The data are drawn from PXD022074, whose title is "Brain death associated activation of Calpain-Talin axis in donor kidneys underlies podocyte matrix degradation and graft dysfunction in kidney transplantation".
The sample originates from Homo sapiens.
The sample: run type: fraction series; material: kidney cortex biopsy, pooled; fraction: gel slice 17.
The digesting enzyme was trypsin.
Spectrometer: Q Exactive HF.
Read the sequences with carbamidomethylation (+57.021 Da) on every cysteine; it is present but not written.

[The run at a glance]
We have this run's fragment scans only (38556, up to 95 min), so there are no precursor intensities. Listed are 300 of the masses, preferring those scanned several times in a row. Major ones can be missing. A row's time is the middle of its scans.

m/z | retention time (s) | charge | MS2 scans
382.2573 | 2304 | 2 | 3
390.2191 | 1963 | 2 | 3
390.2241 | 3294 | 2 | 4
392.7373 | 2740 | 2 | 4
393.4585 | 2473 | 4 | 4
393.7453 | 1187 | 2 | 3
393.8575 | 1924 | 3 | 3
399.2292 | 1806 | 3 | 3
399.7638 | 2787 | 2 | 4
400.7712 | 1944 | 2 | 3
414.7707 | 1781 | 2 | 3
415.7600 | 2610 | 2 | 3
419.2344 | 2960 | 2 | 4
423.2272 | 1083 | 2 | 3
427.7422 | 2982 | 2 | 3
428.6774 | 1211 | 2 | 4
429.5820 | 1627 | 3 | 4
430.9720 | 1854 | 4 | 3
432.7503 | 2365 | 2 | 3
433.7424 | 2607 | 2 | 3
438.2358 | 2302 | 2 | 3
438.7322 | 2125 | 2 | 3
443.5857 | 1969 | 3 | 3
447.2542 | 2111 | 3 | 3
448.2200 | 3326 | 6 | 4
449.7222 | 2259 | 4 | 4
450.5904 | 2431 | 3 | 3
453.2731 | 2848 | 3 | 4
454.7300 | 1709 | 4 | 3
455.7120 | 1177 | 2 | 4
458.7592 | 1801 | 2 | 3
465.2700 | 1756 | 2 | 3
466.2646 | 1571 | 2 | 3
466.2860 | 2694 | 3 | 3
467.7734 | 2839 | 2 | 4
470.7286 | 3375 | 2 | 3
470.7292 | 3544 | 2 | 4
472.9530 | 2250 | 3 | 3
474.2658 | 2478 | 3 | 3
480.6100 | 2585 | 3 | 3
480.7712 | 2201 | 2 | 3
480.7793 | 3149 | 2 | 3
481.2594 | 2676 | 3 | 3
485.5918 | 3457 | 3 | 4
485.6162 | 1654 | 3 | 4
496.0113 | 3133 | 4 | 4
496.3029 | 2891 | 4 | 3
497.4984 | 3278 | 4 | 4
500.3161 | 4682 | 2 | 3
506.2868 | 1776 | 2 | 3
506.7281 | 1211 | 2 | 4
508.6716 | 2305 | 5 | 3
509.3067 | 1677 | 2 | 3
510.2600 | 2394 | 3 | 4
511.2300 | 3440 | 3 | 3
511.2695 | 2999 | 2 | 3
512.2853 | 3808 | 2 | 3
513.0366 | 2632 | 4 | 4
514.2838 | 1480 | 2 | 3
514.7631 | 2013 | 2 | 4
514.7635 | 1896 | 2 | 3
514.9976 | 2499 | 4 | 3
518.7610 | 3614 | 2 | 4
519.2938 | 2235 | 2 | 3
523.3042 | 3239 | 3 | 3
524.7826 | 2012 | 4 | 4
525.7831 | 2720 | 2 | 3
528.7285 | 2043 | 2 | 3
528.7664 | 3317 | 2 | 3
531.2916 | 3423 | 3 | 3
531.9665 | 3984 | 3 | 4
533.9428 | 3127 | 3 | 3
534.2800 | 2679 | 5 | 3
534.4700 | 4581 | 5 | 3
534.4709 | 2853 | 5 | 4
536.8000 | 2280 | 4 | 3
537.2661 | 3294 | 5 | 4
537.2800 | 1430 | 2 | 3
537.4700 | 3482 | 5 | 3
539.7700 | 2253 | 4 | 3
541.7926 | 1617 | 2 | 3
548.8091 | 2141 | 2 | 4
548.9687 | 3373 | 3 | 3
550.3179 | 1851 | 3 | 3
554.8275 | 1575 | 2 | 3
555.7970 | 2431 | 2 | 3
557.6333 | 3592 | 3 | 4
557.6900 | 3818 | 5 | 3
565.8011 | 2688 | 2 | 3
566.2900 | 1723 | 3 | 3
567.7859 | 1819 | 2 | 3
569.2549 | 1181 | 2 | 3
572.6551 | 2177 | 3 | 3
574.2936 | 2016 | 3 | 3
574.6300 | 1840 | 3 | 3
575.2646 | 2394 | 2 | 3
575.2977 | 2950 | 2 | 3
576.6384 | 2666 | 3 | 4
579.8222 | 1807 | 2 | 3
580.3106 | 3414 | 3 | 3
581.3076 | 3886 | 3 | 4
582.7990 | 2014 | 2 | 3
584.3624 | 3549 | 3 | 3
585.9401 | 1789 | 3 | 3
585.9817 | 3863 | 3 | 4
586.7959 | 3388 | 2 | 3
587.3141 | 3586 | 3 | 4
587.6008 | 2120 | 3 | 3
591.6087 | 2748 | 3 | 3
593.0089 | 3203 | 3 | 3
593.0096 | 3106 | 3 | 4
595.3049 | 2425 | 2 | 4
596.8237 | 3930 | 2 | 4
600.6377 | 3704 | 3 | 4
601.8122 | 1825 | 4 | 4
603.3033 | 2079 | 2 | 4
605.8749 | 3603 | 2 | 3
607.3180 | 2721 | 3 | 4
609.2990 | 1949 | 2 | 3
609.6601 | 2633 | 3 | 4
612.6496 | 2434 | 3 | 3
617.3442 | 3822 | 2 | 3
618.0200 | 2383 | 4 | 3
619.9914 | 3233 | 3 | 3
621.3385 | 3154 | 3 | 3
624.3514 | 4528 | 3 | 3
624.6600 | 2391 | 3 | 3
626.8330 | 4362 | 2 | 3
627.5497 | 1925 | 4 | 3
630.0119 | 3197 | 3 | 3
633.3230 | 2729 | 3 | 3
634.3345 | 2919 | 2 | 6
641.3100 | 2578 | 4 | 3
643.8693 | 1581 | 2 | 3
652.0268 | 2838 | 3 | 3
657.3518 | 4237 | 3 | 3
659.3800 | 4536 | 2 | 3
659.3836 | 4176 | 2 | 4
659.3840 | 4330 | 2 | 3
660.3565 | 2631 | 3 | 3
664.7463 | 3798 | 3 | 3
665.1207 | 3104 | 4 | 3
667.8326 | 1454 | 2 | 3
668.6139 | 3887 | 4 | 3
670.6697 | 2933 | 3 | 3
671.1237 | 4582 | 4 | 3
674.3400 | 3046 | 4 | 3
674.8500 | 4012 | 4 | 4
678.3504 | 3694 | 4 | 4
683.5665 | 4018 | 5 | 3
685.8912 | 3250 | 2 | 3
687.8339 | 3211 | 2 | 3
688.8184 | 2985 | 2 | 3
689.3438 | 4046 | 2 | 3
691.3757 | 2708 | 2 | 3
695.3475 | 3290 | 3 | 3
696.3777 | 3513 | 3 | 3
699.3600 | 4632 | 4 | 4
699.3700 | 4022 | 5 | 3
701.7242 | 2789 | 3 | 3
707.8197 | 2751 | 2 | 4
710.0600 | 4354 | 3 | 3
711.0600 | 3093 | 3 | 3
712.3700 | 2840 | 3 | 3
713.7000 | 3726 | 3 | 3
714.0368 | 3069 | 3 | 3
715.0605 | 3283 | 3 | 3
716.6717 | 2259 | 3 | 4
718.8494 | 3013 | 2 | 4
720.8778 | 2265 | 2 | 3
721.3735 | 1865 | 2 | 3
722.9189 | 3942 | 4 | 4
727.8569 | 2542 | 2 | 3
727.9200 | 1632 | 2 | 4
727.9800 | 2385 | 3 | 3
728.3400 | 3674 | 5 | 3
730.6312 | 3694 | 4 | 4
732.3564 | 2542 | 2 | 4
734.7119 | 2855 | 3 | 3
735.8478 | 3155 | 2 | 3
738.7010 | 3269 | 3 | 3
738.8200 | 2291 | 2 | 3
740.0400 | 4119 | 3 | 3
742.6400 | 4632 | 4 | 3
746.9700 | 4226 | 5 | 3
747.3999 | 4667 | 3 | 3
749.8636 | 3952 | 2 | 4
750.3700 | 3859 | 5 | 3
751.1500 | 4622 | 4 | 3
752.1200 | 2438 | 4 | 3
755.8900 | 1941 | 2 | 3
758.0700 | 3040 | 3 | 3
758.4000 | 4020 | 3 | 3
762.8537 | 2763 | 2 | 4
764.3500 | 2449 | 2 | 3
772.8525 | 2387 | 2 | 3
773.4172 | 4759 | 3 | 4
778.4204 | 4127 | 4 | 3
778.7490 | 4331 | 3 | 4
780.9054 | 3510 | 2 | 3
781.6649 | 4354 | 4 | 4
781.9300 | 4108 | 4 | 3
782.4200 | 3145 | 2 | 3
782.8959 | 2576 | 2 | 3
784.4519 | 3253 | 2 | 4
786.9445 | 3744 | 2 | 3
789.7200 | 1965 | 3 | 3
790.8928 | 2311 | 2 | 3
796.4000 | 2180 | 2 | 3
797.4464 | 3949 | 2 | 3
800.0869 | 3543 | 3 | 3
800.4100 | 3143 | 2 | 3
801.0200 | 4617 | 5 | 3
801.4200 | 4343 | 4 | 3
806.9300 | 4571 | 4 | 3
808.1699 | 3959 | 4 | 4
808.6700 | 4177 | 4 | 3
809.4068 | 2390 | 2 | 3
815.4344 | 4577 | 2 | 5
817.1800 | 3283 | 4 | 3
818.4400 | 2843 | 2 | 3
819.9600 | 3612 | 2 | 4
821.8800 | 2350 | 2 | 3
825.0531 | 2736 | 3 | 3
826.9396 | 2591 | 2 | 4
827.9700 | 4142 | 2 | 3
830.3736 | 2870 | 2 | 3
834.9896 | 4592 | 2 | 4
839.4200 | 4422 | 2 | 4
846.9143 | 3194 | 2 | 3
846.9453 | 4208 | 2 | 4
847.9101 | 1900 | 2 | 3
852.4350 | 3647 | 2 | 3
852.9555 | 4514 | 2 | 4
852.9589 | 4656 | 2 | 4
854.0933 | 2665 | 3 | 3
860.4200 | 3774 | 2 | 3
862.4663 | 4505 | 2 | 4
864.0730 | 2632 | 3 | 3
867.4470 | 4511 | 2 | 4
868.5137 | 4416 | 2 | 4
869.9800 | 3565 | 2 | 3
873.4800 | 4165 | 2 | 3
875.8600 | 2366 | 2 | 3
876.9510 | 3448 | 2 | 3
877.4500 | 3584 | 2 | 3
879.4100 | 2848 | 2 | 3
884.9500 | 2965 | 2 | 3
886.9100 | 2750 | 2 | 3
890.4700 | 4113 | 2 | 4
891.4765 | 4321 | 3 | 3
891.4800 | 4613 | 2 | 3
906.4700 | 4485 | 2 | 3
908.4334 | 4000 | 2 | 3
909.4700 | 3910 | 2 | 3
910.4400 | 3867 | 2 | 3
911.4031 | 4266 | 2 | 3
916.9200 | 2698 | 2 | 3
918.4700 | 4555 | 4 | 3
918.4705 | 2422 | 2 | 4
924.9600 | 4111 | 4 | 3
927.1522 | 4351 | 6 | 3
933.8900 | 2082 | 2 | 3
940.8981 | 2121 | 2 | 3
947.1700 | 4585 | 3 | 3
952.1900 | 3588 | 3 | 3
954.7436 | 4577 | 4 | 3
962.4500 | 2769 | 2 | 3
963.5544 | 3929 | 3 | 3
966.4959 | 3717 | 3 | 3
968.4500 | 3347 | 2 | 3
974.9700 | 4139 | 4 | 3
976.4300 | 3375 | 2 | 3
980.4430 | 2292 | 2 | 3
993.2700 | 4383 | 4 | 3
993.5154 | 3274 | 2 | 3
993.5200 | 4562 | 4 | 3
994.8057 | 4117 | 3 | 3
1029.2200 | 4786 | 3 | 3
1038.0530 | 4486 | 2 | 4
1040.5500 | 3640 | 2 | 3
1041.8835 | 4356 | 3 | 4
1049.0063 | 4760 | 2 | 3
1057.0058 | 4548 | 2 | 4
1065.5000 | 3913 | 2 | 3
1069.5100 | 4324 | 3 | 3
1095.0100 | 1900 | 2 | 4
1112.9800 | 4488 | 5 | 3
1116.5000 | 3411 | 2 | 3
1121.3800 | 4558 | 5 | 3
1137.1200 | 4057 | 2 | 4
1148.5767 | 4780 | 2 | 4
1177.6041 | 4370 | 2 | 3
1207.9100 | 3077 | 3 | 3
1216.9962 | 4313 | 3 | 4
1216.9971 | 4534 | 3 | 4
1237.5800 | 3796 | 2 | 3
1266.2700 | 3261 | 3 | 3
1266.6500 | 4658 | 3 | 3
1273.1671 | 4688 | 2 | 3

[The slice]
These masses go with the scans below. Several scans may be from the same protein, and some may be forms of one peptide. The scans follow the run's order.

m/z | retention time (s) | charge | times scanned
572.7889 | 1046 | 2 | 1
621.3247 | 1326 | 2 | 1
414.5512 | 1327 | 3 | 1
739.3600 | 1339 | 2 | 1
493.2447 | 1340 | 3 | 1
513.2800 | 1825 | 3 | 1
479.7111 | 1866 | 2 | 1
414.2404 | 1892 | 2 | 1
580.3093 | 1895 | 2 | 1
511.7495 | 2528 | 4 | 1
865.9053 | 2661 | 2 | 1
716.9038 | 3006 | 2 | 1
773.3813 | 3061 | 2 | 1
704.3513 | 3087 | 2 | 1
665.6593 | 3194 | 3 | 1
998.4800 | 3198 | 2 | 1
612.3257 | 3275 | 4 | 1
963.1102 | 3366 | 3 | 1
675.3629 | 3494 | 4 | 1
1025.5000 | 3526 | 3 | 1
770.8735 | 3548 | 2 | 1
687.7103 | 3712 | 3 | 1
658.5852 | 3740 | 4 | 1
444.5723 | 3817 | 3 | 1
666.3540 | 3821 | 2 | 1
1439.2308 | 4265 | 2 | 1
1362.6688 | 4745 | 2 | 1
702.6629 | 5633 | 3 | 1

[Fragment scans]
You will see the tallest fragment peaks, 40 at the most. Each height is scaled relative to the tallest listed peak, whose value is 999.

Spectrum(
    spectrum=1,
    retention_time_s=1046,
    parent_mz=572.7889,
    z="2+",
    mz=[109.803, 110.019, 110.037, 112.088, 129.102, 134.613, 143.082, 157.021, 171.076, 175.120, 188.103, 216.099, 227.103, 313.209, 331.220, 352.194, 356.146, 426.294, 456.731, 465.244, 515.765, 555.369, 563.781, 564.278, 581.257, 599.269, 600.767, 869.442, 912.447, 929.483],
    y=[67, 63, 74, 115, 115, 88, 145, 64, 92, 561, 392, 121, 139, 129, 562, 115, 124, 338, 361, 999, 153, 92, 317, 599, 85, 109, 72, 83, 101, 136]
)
Fragment matches: 175.120 -> y1 | 331.220 -> y2 | 352.194 -> y5++ | 929.483 -> y7 | 465.244 -> y7++ | 515.765 -> y8++ | 216.099 -> b2 | 313.209 -> y2-H2O | 912.447 -> y7-NH3 | 456.731 -> y7-NH3++ | 188.103 -> a2 | 563.781 -> parent-H2O++ | 564.278 -> parent-NH3++ | 227.103 -> int. PE | 356.146 -> int. PEE | 599.269 -> int. PEEKD | 112.088 -> R-NH3 immonium
Proposed sequence: NTPEEKDRR
Confidence in the match: 95%
Protein: Formimidoyltransferase-cyclodeaminase (FTCD, O95954)

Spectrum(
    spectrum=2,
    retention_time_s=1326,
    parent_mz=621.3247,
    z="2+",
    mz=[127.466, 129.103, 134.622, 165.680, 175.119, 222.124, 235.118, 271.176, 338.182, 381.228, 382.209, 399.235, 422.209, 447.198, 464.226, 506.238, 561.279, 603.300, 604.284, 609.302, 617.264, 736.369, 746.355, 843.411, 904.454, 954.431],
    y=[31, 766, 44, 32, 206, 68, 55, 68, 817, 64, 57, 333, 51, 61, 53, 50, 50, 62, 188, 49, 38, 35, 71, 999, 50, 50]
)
Fragment matches: 175.119 -> y1 | 338.182 -> y2 | 609.302 -> y5 | 746.355 -> y6 | 843.411 -> y7 | 422.209 -> y7++ | 271.176 -> b3 | 399.235 -> b4 | 381.228 -> b4-H2O | 382.209 -> b4-NH3 | 235.118 -> int. PH | 506.238 -> int. PHVGD
Proposed sequence: AAKQPHVGDYR
Confidence in the match: 99%
Protein: Proteasome activator complex subunit 1 (PSME1, Q06323)

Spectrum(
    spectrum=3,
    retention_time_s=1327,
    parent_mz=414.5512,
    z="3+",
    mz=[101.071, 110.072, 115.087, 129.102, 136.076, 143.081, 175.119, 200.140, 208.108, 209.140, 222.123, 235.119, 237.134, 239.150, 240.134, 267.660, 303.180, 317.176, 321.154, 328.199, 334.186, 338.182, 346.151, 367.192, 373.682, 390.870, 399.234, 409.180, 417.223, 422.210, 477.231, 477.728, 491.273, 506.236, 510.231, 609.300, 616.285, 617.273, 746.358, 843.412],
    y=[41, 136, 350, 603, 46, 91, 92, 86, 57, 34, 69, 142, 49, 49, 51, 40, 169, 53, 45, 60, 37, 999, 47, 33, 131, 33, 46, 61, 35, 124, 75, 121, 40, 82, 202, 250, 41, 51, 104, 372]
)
Same neutral mass as scan 2, at another charge and at about the same time. The peaks in common include that scan's b4, y1, y2, y5, y6, y7 and y7++.
Fragment matches: 175.119 -> y1 | 338.182 -> y2 | 510.231 -> y4 | 609.300 -> y5 | 746.358 -> y6 | 373.682 -> y6++ | 843.412 -> y7 | 422.210 -> y7++ | 367.192 -> y9+++ | 390.870 -> y10+++ | 143.081 -> b2 | 399.234 -> b4 | 317.176 -> b6++ | 321.154 -> y2-NH3 | 477.231 -> y8-H2O++ | 477.728 -> y8-NH3++ | 240.134 -> b5-NH3++ | 115.087 -> a2 | 200.140 -> int. AK | 209.140 -> int. HV-CO | 235.119 -> int. PH | 237.134 -> int. HV | 328.199 -> int. AKQ | 334.186 -> int. PHV | 409.180 -> int. HVGD | 491.273 -> int. KQPH | 506.236 -> int. PHVGD | 101.071 -> Q immonium | 110.072 -> H immonium | 136.076 -> Y immonium
Proposed sequence: AAKQPHVGDYR
Confidence in the match: 99%
Protein: Proteasome activator complex subunit 1 (PSME1, Q06323)

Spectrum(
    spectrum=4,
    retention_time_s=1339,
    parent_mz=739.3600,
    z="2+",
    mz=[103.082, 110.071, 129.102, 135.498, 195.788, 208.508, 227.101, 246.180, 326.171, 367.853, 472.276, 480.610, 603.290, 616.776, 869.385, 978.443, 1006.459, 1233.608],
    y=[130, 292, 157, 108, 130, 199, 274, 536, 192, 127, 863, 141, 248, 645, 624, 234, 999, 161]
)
Fragment matches: 246.180 -> y2 | 472.276 -> y4 | 603.290 -> b5 | 869.385 -> b7 | 1006.459 -> b8 | 616.776 -> b10++ | 129.102 -> y1-H2O | 227.101 -> int. PE | 326.171 -> int. PEV | 110.071 -> H immonium
Proposed sequence: FRPSDEHHPEVK
Confidence in the match: 90%
Protein: Phospholysine phosphohistidine inorganic pyrophosphate phosphatase (LHPP, Q9H008)

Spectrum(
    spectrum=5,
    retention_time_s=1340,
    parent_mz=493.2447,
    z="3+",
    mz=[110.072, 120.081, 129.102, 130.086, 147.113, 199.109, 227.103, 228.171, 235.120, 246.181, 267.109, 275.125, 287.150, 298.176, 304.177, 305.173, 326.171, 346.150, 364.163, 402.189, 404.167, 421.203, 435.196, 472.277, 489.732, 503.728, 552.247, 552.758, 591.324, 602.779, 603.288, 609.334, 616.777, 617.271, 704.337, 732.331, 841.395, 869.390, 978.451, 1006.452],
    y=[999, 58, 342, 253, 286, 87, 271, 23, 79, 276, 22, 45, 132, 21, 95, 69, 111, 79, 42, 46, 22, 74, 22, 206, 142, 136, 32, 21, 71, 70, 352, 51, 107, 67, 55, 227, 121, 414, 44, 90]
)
The same neutral mass as scan 4, at another charge and at about the same time. Shared peaks include scan 4's b5, b7, b8, b10++, y2 and y4.
Fragment matches: 147.113 -> y1 | 246.181 -> y2 | 472.277 -> y4 | 609.334 -> y5 | 305.173 -> y5++ | 304.177 -> b2 | 603.288 -> b5 | 732.331 -> b6 | 869.390 -> b7 | 435.196 -> b7++ | 1006.452 -> b8 | 503.728 -> b8++ | 616.777 -> b10++ | 129.102 -> y1-H2O | 130.086 -> y1-NH3 | 228.171 -> y2-H2O | 591.324 -> y5-H2O | 287.150 -> b2-NH3 | 704.337 -> a6 | 841.395 -> a7 | 978.451 -> a8 | 199.109 -> int. PE-CO | 227.103 -> int. PE | 235.120 -> int. HP | 267.109 -> int. EH | 275.125 -> int. HH | 326.171 -> int. PEV | 346.150 -> int. HPE-H2O | 364.163 -> int. HPE | 404.167 -> int. EHH | 110.072 -> H immonium | 120.081 -> F immonium
Proposed sequence: FRPSDEHHPEVK
Confidence in the match: 99%
Protein: Phospholysine phosphohistidine inorganic pyrophosphate phosphatase (LHPP, Q9H008)

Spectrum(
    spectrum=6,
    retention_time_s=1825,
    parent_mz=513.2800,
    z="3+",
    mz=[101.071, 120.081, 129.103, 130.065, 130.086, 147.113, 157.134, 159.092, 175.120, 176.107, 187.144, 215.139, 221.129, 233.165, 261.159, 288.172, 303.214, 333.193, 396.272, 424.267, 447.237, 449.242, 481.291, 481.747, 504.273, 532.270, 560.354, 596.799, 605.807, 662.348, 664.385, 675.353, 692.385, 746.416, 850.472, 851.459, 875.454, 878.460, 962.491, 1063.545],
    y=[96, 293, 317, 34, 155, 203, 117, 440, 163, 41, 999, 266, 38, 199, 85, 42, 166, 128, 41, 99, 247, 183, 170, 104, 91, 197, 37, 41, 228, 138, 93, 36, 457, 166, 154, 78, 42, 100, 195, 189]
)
Fragment matches: 175.120 -> y1 | 303.214 -> y2 | 560.354 -> y4 | 746.416 -> y6 | 875.454 -> y7 | 962.491 -> y8 | 481.747 -> y8++ | 1063.545 -> y9 | 532.270 -> y9++ | 605.807 -> y10++ | 662.348 -> y11++ | 215.139 -> b2 | 596.799 -> y10-H2O++ | 187.144 -> a2 | 233.165 -> int. LF-CO | 261.159 -> int. LF | 449.242 -> int. LFTS | 120.081 -> F immonium
Proposed sequence: TLLFTSEGEKEKR
Confidence in the match: 99%
Protein: Carbonic anhydrase 5B, mitochondrial (CA5B, Q9Y2D0)

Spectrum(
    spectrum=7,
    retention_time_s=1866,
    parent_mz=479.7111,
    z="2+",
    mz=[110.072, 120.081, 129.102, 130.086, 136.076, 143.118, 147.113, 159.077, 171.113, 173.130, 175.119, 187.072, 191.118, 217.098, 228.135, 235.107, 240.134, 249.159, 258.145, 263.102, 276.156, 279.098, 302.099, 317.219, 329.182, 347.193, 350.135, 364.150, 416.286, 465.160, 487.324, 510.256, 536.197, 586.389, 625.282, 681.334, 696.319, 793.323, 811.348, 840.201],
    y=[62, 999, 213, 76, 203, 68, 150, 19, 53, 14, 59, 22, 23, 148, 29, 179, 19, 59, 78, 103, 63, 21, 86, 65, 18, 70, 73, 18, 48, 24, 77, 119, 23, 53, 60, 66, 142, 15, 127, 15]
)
Fragment matches: 147.113 -> y1 | 276.156 -> y2 | 347.193 -> y3 | 510.256 -> y4 | 625.282 -> y5 | 696.319 -> y6 | 811.348 -> y7 | 263.102 -> b2 | 129.102 -> y1-H2O | 130.086 -> y1-NH3 | 258.145 -> y2-H2O | 329.182 -> y3-H2O | 235.107 -> a2 | 159.077 -> int. DA-CO | 187.072 -> int. DA | 279.098 -> int. DY | 302.099 -> int. DAD | 350.135 -> int. ADY | 364.150 -> int. YAE | 465.160 -> int. DADY | 120.081 -> F immonium | 136.076 -> Y immonium
Proposed sequence: FDADYAEK
Confidence in the match: 99%
Protein: Sulfotransferase 1A1 (SULT1A1, P50225) (or a close relative)
Probable co-eluting peptide: TSKDTSASAVAVGLK, 3+, precursor 478.93. Ions: 317.219 -> y3 | 416.286 -> y4 | 487.324 -> y5 | 586.389 -> y6

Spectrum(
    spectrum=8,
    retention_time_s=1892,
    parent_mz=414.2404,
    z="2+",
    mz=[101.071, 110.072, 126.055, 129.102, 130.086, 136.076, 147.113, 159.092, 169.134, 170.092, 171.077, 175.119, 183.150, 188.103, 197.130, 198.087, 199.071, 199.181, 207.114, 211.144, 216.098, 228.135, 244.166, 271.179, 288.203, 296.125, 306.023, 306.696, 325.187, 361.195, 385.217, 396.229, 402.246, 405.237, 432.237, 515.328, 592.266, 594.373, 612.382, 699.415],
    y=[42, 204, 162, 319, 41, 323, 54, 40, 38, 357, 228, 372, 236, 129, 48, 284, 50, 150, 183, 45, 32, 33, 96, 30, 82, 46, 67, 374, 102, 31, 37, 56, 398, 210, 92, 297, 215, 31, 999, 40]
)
Fragment matches: 175.119 -> y1 | 288.203 -> y2 | 402.246 -> y3 | 515.328 -> y4 | 612.382 -> y5 | 306.696 -> y5++ | 699.415 -> y6 | 216.098 -> b2 | 271.179 -> y2-NH3 | 385.217 -> y3-NH3 | 198.087 -> b2-H2O | 199.071 -> b2-NH3 | 296.125 -> b3-NH3 | 101.071 -> a1 | 188.103 -> a2 | 405.237 -> parent-H2O++ | 183.150 -> int. PI-CO | 211.144 -> int. PI | 228.135 -> int. IN | 325.187 -> int. PIN
Proposed sequence: QSPINIR
Confidence in the match: 99%
Protein: Carbonic anhydrase 5B, mitochondrial (CA5B, Q9Y2D0)

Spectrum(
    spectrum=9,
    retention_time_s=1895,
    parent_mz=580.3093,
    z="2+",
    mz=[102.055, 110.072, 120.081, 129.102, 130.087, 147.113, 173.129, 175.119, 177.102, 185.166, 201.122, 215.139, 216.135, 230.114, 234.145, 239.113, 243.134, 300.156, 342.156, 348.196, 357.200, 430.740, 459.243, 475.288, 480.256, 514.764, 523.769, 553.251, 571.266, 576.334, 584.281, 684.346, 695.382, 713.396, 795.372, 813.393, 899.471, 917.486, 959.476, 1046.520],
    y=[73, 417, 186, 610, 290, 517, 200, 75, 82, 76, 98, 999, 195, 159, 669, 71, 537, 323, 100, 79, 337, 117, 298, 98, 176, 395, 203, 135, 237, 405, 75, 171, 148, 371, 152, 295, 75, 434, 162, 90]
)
Fragment matches: 147.113 -> y1 | 234.145 -> y2 | 475.288 -> y4 | 576.334 -> y5 | 713.396 -> y6 | 357.200 -> y6++ | 430.740 -> y7++ | 917.486 -> y8 | 459.243 -> y8++ | 1046.520 -> y9 | 523.769 -> y9++ | 243.134 -> b2 | 300.156 -> b3 | 584.281 -> b5 | 813.393 -> b7 | 129.102 -> y1-H2O | 130.087 -> y1-NH3 | 216.135 -> y2-H2O | 695.382 -> y6-H2O | 348.196 -> y6-H2O++ | 899.471 -> y8-H2O | 514.764 -> y9-H2O++ | 795.372 -> b7-H2O | 215.139 -> a2 | 173.129 -> int. IS-CO | 201.122 -> int. IS | 230.114 -> int. TQ | 239.113 -> int. HT | 342.156 -> int. GFH | 480.256 -> int. HTQI | 102.055 -> E immonium | 110.072 -> H immonium | 120.081 -> F immonium
Proposed sequence: LEGFHTQISK
Confidence in the match: 99%
Protein: Proteasome activator complex subunit 1 (PSME1, Q06323)

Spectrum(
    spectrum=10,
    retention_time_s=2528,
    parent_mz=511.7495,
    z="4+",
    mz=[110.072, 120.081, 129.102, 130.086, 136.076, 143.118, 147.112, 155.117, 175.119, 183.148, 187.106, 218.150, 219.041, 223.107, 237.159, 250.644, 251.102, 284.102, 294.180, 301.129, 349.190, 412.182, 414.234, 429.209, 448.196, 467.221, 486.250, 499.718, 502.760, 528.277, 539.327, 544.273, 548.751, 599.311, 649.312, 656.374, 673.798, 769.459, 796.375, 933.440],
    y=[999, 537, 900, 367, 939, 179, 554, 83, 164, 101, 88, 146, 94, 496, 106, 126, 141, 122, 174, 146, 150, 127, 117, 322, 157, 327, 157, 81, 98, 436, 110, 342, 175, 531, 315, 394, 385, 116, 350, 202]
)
Fragment matches: 147.112 -> y1 | 218.150 -> y2 | 349.190 -> y3 | 486.250 -> y4 | 649.312 -> y5 | 796.375 -> y6 | 933.440 -> y7 | 467.221 -> y7++ | 548.751 -> y8++ | 673.798 -> y10++ | 429.209 -> b4 | 528.277 -> b5 | 599.311 -> b6 | 129.102 -> y1-H2O | 130.086 -> y1-NH3 | 412.182 -> b4-NH3 | 187.106 -> int. VS | 223.107 -> int. SY-CO | 251.102 -> int. SY | 301.129 -> int. YH | 414.234 -> int. AKDV | 448.196 -> int. YHF | 110.072 -> H immonium | 120.081 -> F immonium | 136.076 -> Y immonium
Proposed sequence: NAKDVAVSYYHFYHMAK
Confidence in the match: 99%
Protein: Sulfotransferase 1A1 (SULT1A1, P50225) (or a close relative)

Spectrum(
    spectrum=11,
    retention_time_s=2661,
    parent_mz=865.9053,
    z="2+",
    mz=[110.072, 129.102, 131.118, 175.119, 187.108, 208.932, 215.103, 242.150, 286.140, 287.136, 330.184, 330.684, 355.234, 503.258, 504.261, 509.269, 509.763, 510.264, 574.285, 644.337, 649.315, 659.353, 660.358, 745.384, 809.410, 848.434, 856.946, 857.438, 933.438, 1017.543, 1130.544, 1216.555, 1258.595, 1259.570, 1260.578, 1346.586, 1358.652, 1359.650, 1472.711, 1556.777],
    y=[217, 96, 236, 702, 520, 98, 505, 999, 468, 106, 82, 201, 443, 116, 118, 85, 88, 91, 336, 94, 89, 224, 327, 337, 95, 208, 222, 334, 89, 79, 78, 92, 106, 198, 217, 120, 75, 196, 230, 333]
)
Relative to scan 10, the neutral mass is about 313.17 Da lighter. The peaks in common include scan 10's y5 and y7. Shifted by that mass: scan 10's b5 to 215.103 (b2 here), b6 to 286.140 (b3 here).
Fragment matches: 649.315 -> y5 | 933.438 -> y7 | 1259.570 -> y9 | 1346.586 -> y10 | 215.103 -> b2 | 286.140 -> b3 | 129.102 -> y1-H2O | 187.108 -> a2 | 110.072 -> H immonium | 1260.578 -> y9 isotope
Proposed sequence: DVAVSYYHFYHMAK
Confidence in the match: 90%
Protein: Sulfotransferase 1A1 (SULT1A1, P50225) (or a close relative)

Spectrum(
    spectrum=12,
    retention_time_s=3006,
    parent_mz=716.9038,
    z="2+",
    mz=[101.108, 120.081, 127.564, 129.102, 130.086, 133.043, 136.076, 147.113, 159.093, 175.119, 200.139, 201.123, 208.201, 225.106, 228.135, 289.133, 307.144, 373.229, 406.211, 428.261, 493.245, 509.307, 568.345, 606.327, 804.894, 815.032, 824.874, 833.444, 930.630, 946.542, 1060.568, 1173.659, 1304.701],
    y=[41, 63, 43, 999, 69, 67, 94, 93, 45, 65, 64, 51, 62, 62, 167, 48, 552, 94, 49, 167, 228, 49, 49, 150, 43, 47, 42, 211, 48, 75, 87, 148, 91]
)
Fragment matches: 147.113 -> y1 | 307.144 -> y2 | 406.211 -> y3 | 493.245 -> y4 | 606.327 -> y5 | 833.444 -> y7 | 946.542 -> y8 | 1060.568 -> y9 | 1173.659 -> y10 | 1304.701 -> y11 | 373.229 -> b3 | 129.102 -> y1-H2O | 130.086 -> y1-NH3 | 289.133 -> y2-H2O | 101.108 -> a1 | 200.139 -> int. IN-CO | 201.123 -> int. LS | 228.135 -> int. IN | 133.043 -> C(cam) immonium
Proposed sequence: KMININILSVCK
Confidence in the match: 99%
Protein: Very-long-chain 3-oxoacyl-CoA reductase (HSD17B12, Q53GQ0)

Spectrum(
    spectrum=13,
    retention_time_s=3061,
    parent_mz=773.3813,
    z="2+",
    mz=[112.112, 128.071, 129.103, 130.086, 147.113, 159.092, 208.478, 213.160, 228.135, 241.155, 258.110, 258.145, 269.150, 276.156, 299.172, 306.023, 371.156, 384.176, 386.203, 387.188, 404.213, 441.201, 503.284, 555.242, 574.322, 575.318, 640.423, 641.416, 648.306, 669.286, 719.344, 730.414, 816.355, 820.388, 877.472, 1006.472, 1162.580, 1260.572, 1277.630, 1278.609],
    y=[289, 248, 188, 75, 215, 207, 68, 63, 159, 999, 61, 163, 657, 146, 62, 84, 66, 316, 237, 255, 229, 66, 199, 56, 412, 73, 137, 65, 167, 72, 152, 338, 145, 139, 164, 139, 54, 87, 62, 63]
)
Fragment matches: 147.113 -> y1 | 276.156 -> y2 | 404.213 -> y3 | 503.284 -> y4 | 574.322 -> y5 | 730.414 -> y7 | 877.472 -> y8 | 1162.580 -> y11 | 1277.630 -> y12 | 269.150 -> b2 | 384.176 -> b3 | 441.201 -> b4 | 555.242 -> b5 | 669.286 -> b6 | 816.355 -> b7 | 129.103 -> y1-H2O | 130.086 -> y1-NH3 | 258.145 -> y2-H2O | 386.203 -> y3-H2O | 387.188 -> y3-NH3 | 1260.572 -> y12-NH3 | 112.112 -> a1 | 241.155 -> a2 | 228.135 -> int. VQ | 258.110 -> int. QE | 299.172 -> int. AVQ
Proposed sequence: [Delta:H(2)C(2)]-IEDGNNFGVAVQEK
Confidence in the match: 90%
Protein: Proteasome activator complex subunit 1 (PSME1, Q06323)

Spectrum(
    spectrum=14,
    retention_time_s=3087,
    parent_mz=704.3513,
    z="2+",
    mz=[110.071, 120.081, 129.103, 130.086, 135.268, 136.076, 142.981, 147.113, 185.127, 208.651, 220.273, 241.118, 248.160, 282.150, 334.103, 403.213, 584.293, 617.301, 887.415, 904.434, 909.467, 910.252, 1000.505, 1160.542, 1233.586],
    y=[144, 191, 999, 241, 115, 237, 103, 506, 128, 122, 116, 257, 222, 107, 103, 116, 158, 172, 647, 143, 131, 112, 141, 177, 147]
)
Fragment matches: 147.113 -> y1 | 248.160 -> y2 | 584.293 -> y9++ | 241.118 -> b2 | 887.415 -> b7 | 1000.505 -> b8 | 1160.542 -> b9 | 129.103 -> y1-H2O | 130.086 -> y1-NH3 | 120.081 -> F immonium
Proposed sequence: [Delta:H(2)C(2)]-VDVFREDLCTK
Confidence in the match: 85%
Protein: Proteasome activator complex subunit 1 (PSME1, Q06323)

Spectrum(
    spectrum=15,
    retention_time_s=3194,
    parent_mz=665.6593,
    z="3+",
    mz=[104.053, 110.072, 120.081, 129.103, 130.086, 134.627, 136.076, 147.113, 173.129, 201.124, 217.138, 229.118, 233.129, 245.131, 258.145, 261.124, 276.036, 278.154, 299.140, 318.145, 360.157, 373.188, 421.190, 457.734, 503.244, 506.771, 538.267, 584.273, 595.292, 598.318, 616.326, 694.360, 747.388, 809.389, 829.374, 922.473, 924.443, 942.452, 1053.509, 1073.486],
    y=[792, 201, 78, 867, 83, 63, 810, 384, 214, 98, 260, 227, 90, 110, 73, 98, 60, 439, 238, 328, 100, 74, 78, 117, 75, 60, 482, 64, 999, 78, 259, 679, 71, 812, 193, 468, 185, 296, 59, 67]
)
Fragment matches: 147.113 -> y1 | 278.154 -> y2 | 538.267 -> y4 | 595.292 -> y5 | 694.360 -> y6 | 809.389 -> y7 | 922.473 -> y8 | 1053.509 -> y9 | 584.273 -> b4 | 829.374 -> b7 | 942.452 -> b8 | 1073.486 -> b9 | 129.103 -> y1-H2O | 130.086 -> y1-NH3 | 261.124 -> y2-NH3 | 924.443 -> b8-H2O | 299.140 -> a2 | 201.124 -> int. LD-CO | 217.138 -> int. LM-CO | 229.118 -> int. LD | 245.131 -> int. LM | 258.145 -> int. KE | 318.145 -> int. GPY | 360.157 -> int. MLD | 104.053 -> M immonium | 136.076 -> Y immonium
Proposed sequence: YYKETSGLMLDVGPYMK
Confidence in the match: 99%
Protein: Phospholysine phosphohistidine inorganic pyrophosphate phosphatase (LHPP, Q9H008)

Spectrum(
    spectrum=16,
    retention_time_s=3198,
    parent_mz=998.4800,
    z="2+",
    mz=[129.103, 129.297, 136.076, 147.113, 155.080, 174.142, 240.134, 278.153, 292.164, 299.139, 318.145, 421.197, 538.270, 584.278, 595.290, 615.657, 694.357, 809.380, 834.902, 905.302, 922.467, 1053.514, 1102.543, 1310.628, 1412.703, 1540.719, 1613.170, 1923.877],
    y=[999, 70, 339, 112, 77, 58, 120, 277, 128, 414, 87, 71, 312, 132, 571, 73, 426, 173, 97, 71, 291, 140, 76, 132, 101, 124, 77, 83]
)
Fragment matches: 147.113 -> y1 | 278.153 -> y2 | 538.270 -> y4 | 595.290 -> y5 | 694.357 -> y6 | 809.380 -> y7 | 922.467 -> y8 | 1053.514 -> y9 | 1310.628 -> y12 | 1540.719 -> y14 | 584.278 -> b4 | 129.103 -> y1-H2O | 299.139 -> a2 | 155.080 -> int. GP | 292.164 -> int. YK | 318.145 -> int. GPY | 136.076 -> Y immonium
Proposed sequence: YYKETSGLMLDVGPYMK at M+1
Confidence in the match: 99%
Protein: Phospholysine phosphohistidine inorganic pyrophosphate phosphatase (LHPP, Q9H008)

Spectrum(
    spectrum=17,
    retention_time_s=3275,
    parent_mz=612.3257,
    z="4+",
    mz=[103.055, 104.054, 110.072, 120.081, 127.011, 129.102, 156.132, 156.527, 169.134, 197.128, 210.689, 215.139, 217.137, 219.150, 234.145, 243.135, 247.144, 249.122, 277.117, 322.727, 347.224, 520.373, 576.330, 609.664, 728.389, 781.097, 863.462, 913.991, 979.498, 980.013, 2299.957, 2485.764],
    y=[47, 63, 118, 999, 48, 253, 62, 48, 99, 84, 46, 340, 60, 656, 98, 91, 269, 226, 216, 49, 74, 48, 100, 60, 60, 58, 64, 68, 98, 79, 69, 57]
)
Fragment matches: 234.145 -> y2 | 347.224 -> y3 | 576.330 -> y5 | 863.462 -> y15++ | 913.991 -> y16++ | 609.664 -> y16+++ | 979.498 -> y17++ | 247.144 -> b2 | 129.102 -> y1-H2O | 219.150 -> a2 | 215.139 -> int. EL-CO | 243.135 -> int. EL | 249.122 -> int. FE-CO | 277.117 -> int. FE | 104.054 -> M immonium | 110.072 -> H immonium | 120.081 -> F immonium
Proposed sequence: VFELMTSLHTKLEGFHTQISK
Confidence in the match: 90%
Protein: Proteasome activator complex subunit 1 (PSME1, Q06323)

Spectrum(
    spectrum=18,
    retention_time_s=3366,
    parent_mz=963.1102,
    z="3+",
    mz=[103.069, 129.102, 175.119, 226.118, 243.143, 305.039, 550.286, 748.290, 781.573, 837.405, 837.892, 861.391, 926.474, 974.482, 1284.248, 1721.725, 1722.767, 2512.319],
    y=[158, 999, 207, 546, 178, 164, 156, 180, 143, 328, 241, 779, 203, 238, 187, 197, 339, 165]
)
Fragment matches: 175.119 -> y1 | 550.286 -> y4 | 974.482 -> y8 | 861.391 -> y14++ | 243.143 -> b2 | 226.118 -> b2-NH3
Proposed sequence: KNPM[Oxidation]TNYTTVPQEFMDHSISPFMR
Confidence in the match: 60%
Protein: Sulfotransferase 1A1 (SULT1A1, P50225), if the peptide is right

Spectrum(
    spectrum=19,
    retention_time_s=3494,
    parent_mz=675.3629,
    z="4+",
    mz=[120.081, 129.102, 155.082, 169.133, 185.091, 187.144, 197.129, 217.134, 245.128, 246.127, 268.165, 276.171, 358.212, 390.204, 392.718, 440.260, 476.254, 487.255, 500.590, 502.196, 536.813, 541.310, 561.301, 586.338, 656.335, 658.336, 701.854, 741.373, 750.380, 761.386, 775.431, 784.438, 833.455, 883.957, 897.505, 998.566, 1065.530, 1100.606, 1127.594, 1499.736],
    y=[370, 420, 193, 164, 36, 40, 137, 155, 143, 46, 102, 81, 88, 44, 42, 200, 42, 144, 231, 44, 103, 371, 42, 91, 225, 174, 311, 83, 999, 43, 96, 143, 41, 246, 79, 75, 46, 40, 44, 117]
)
Fragment matches: 440.260 -> y4 | 541.310 -> y5 | 656.335 -> y6 | 784.438 -> y7 | 392.718 -> y7++ | 897.505 -> y8 | 998.566 -> y9 | 1127.594 -> y10 | 658.336 -> y12++ | 701.854 -> y13++ | 1499.736 -> y14 | 750.380 -> y14++ | 500.590 -> y14+++ | 883.957 -> y17++ | 197.129 -> b2 | 741.373 -> y14-H2O++ | 169.133 -> a2 | 155.082 -> int. PG | 185.091 -> int. PS | 217.134 -> int. PF-CO | 245.128 -> int. PF | 268.165 -> int. PGI | 276.171 -> int. FK | 358.212 -> int. PFL | 390.204 -> int. FLE | 487.255 -> int. PFLE | 502.196 -> int. PSGME | 120.081 -> F immonium
Proposed sequence: VPFLEFKAPGIPSGMETLKDTPAPR
Confidence in the match: 99%
Protein: Sulfotransferase 1A1 (SULT1A1, P50225)

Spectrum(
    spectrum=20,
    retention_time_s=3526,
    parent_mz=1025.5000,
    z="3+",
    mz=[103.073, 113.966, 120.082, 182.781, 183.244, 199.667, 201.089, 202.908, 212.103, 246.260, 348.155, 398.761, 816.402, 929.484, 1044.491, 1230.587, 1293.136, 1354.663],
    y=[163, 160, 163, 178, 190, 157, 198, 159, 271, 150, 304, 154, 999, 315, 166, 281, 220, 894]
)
Fragment matches: no assignments
Proposed sequence: none found

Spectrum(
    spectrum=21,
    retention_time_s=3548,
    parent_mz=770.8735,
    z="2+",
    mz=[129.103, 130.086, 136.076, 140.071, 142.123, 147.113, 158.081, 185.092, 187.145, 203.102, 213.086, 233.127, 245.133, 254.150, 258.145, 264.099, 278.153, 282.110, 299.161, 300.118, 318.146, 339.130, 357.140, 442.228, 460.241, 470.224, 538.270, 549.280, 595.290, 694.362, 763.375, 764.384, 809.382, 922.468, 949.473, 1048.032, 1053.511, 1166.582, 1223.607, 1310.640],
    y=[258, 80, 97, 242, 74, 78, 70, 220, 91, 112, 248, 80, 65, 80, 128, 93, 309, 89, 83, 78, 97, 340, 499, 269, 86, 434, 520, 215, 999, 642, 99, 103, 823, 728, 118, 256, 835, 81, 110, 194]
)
Against scan 15, this peptide measures about 454.22 Da lighter. Shared peaks include scan 15's y1, y2, y4, y5, y6, y7, y8 and y9.
Fragment matches: 147.113 -> y1 | 278.153 -> y2 | 538.270 -> y4 | 595.290 -> y5 | 694.362 -> y6 | 809.382 -> y7 | 922.468 -> y8 | 1053.511 -> y9 | 1166.582 -> y10 | 1223.607 -> y11 | 1310.640 -> y12 | 129.103 -> y1-H2O | 130.086 -> y1-NH3 | 213.086 -> b2-H2O | 300.118 -> b3-H2O | 357.140 -> b4-H2O | 470.224 -> b5-H2O | 203.102 -> a2 | 245.133 -> int. LM | 254.150 -> int. VGP | 258.145 -> int. SGL | 318.146 -> int. GPY | 136.076 -> Y immonium
Proposed sequence: ETSGLMLDVGPYMK
Confidence in the match: 99%
Protein: Phospholysine phosphohistidine inorganic pyrophosphate phosphatase (LHPP, Q9H008)

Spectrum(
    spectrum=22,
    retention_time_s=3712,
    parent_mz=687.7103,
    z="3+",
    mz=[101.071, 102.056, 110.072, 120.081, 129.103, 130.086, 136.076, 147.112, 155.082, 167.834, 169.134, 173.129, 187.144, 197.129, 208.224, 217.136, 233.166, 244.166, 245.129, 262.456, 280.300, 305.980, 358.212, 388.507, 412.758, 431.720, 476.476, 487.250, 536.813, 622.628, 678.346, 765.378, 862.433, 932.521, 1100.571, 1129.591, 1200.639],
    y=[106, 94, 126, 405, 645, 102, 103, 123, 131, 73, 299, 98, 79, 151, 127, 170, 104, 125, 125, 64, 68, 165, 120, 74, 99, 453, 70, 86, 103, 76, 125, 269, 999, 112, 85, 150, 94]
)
Relative to scan 19, this peptide measures about 637.31 Da lighter. The peaks in common include scan 19's b2. Moved by the same mass, divided by the ion's charge: that scan's y14 to 862.433 (y8 here), y14++ to 431.720 (y8++ here).
Fragment matches: 147.112 -> y1 | 678.346 -> y6 | 765.378 -> y7 | 862.433 -> y8 | 431.720 -> y8++ | 1129.591 -> y11 | 1200.639 -> y12 | 197.129 -> b2 | 932.521 -> b8 | 129.103 -> y1-H2O | 130.086 -> y1-NH3 | 169.134 -> a2 | 155.082 -> int. PG | 245.129 -> int. PF | 358.212 -> int. PFL | 102.056 -> E immonium | 120.081 -> F immonium
Proposed sequence: VPFLEFKAPGIPSGMETLK
Confidence in the match: 90%
Protein: Sulfotransferase 1A1 (SULT1A1, P50225)

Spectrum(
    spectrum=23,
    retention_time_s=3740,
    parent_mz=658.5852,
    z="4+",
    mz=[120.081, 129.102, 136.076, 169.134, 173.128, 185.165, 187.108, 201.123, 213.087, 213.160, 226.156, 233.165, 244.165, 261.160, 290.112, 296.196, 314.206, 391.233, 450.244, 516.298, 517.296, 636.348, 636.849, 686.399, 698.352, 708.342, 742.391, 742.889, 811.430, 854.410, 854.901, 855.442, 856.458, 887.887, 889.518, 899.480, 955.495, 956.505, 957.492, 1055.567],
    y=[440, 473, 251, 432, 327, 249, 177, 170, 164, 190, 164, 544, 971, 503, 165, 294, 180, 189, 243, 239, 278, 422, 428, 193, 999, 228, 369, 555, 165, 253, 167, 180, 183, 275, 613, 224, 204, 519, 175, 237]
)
Fragment matches: 244.165 -> y2 | 391.233 -> y3 | 698.352 -> y6 | 811.430 -> y7 | 854.410 -> b14++ | 129.102 -> y1-H2O | 226.156 -> y2-H2O | 187.108 -> a2 | 120.081 -> F immonium | 136.076 -> Y immonium
Proposed sequence: VDVFREDLCTKTENLLGSYFPK
Confidence in the match: 60%
Protein: Proteasome activator complex subunit 1 (PSME1, Q06323), if the peptide is right

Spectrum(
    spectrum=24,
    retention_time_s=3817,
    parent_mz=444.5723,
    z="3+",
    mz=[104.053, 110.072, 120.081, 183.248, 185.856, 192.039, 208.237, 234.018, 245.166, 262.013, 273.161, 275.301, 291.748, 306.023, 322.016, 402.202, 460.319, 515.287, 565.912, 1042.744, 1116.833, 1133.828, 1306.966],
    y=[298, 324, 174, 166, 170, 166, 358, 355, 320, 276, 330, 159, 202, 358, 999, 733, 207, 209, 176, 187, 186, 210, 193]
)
Fragment matches: no assignments
Proposed sequence: no confident match

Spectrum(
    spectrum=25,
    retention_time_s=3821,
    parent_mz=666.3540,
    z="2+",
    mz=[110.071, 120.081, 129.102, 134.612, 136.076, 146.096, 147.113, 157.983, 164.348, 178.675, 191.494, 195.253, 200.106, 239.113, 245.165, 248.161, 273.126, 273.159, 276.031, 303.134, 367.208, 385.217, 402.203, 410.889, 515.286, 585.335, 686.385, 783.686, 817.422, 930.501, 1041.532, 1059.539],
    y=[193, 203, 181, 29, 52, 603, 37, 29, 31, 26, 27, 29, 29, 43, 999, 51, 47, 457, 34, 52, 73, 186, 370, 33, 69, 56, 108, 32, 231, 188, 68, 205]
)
Fragment matches: 147.113 -> y1 | 248.161 -> y2 | 385.217 -> y3 | 585.335 -> y5 | 686.385 -> y6 | 817.422 -> y7 | 930.501 -> y8 | 1059.539 -> y9 | 273.159 -> b2 | 402.203 -> b3 | 515.286 -> b4 | 129.102 -> y1-H2O | 367.208 -> y3-H2O | 1041.532 -> y9-H2O | 245.165 -> a2 | 239.113 -> int. HT | 110.071 -> H immonium | 120.081 -> F immonium
Proposed sequence: [Delta:H(2)C(2)]-VFELMTSLHTK
Confidence in the match: 85%
Protein: Proteasome activator complex subunit 1 (PSME1, Q06323)

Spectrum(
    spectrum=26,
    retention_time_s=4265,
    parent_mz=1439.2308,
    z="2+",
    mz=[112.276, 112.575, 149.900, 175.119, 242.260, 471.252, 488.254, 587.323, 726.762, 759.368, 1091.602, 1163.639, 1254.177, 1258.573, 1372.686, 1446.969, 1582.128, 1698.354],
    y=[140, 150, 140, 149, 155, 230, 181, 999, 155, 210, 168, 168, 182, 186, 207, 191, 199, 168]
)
Fragment matches: 175.119 -> y1 | 488.254 -> y5 | 587.323 -> y6 | 759.368 -> y8 | 471.252 -> b5
Proposed sequence: SALQAIGVEAHQAVMIGDDIVGDVGGAQR
Confidence in the match: 60%
Protein: Phospholysine phosphohistidine inorganic pyrophosphate phosphatase (LHPP, Q9H008), if the peptide is right

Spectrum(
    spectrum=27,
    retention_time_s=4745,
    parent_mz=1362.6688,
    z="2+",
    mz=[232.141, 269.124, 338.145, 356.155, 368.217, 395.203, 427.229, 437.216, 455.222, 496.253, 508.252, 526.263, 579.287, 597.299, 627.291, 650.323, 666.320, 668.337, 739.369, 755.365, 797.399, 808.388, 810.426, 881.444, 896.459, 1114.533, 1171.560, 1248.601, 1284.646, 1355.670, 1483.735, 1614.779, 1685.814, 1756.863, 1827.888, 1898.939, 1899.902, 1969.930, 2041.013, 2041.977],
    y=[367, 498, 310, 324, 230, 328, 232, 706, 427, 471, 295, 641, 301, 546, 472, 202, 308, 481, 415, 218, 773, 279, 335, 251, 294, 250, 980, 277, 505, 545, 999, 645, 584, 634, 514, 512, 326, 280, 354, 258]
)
Fragment matches: 232.141 -> y2 | 395.203 -> y3 | 496.253 -> y4 | 627.291 -> y5 | 797.399 -> y7 | 896.459 -> y8 | 1114.533 -> y10 | 1171.560 -> y11 | 1284.646 -> y12 | 1355.670 -> y13 | 1483.735 -> y15 | 1614.779 -> y16 | 1685.814 -> y17 | 1756.863 -> y18 | 1827.888 -> y19 | 1898.939 -> y20 | 1969.930 -> y21 | 2041.013 -> y22 | 755.365 -> b10 | 666.320 -> b9-H2O | 808.388 -> b11-H2O | 269.124 -> int. PGGG | 356.155 -> int. PGGGS | 455.222 -> int. PGGGSV
Proposed sequence: SAAPGGGSVAAAAAAMGAALGSMVGLMTYGR
Confidence in the match: 98%
Protein: Formimidoyltransferase-cyclodeaminase (FTCD, O95954)

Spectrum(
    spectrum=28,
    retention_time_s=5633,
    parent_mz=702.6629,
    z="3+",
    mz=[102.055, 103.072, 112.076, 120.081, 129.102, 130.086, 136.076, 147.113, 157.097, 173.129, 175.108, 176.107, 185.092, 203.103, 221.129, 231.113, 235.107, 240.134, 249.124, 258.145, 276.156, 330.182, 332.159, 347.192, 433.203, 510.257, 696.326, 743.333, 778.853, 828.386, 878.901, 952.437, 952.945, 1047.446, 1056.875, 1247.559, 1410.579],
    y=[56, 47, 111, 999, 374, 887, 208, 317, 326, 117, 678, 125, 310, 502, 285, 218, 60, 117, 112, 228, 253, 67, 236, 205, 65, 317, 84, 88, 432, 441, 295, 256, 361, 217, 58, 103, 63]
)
Compared with scan 7, the neutral mass is about 1147.56 Da heavier. The peaks in common include scan 7's y1, y2, y3, y4 and y6.
Fragment matches: 147.113 -> y1 | 276.156 -> y2 | 347.192 -> y3 | 510.257 -> y4 | 696.326 -> y6 | 743.333 -> y12++ | 778.853 -> y13++ | 828.386 -> y14++ | 878.901 -> y15++ | 952.437 -> y16++ | 203.103 -> b2 | 129.102 -> y1-H2O | 130.086 -> y1-NH3 | 258.145 -> y2-H2O | 185.092 -> b2-H2O | 332.159 -> b3-H2O | 433.203 -> b4-H2O | 175.108 -> a2 | 221.129 -> int. TF-CO | 231.113 -> int. TF-H2O | 235.107 -> int. YA | 249.124 -> int. TF | 102.055 -> E immonium | 120.081 -> F immonium | 136.076 -> Y immonium | 952.945 -> y16++ isotope
Proposed sequence: TTFTVAQNERFDADYAEK
Confidence in the match: 99%
Protein: Sulfotransferase 1A1 (SULT1A1, P50225) (or a close relative)

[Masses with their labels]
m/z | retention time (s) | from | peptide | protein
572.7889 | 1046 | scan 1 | NTPEEKDRR | FTCD
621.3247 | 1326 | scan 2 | AAKQPHVGDYR | PSME1
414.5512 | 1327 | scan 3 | AAKQPHVGDYR | PSME1
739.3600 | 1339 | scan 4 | FRPSDEHHPEVK | LHPP
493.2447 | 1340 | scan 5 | FRPSDEHHPEVK | LHPP
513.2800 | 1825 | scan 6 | TLLFTSEGEKEKR | CA5B
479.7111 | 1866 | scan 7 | FDADYAEK | SULT1A1 (or a close relative)
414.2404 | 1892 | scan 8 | QSPINIR | CA5B
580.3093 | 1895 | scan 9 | LEGFHTQISK | PSME1
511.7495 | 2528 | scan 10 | NAKDVAVSYYHFYHMAK | SULT1A1 (or a close relative)
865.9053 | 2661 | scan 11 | DVAVSYYHFYHMAK | SULT1A1 (or a close relative)
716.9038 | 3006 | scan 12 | KMININILSVCK | HSD17B12
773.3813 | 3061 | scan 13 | [Delta:H(2)C(2)]-IEDGNNFGVAVQEK | PSME1
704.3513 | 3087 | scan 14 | [Delta:H(2)C(2)]-VDVFREDLCTK | PSME1
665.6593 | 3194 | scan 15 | YYKETSGLMLDVGPYMK | LHPP
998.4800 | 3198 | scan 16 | YYKETSGLMLDVGPYMK at M+1 | LHPP
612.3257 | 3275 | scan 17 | VFELMTSLHTKLEGFHTQISK | PSME1
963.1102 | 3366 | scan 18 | KNPM[Oxidation]TNYTTVPQEFMDHSISPFMR (uncertain) | SULT1A1, if the peptide is right
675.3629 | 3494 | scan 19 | VPFLEFKAPGIPSGMETLKDTPAPR | SULT1A1
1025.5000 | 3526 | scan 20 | unlabelled | -
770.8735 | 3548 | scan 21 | ETSGLMLDVGPYMK | LHPP
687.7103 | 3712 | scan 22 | VPFLEFKAPGIPSGMETLK | SULT1A1
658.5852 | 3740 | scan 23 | VDVFREDLCTKTENLLGSYFPK (uncertain) | PSME1, if the peptide is right
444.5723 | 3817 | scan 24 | unlabelled | -
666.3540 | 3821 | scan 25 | [Delta:H(2)C(2)]-VFELMTSLHTK | PSME1
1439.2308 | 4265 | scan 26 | SALQAIGVEAHQAVMIGDDIVGDVGGAQR (uncertain) | LHPP, if the peptide is right
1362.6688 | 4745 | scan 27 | SAAPGGGSVAAAAAAMGAALGSMVGLMTYGR | FTCD
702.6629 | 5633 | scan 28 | TTFTVAQNERFDADYAEK | SULT1A1 (or a close relative)

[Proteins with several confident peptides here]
- Scans 1 and 27: 2 peptides of Formimidoyltransferase-cyclodeaminase (FTCD, O95954). These scans cover residues 351-381 and 428-436 of its 541 residues.
- Scans 2, 3, 9, 13, 14, 17 and 25: 6 peptides of Proteasome activator complex subunit 1 (PSME1, Q06323). These scans cover residues 14-24, 142-176 and 188-198 of its 249 residues. Scan 23 may belong here too.
- Scans 4, 5, 15, 16 and 21: 3 peptides of Phospholysine phosphohistidine inorganic pyrophosphate phosphatase (LHPP, Q9H008). These scans cover residues 158-174 and 238-249 of its 270 residues. Scan 26 may belong here too.
- Scans 6 and 8: 2 peptides of Carbonic anhydrase 5B, mitochondrial (CA5B, Q9Y2D0). These scans cover residues 64-70 and 264-276 of its 317 residues.
- Scans 7, 10, 11, 19, 22 and 28: 6 peptides of Sulfotransferase 1A1 (SULT1A1, P50225). These scans cover residues 79-103, 131-147 and 266-283 of its 295 residues. 4 of the peptides could also come from a close relative. Scan 18 may belong here too.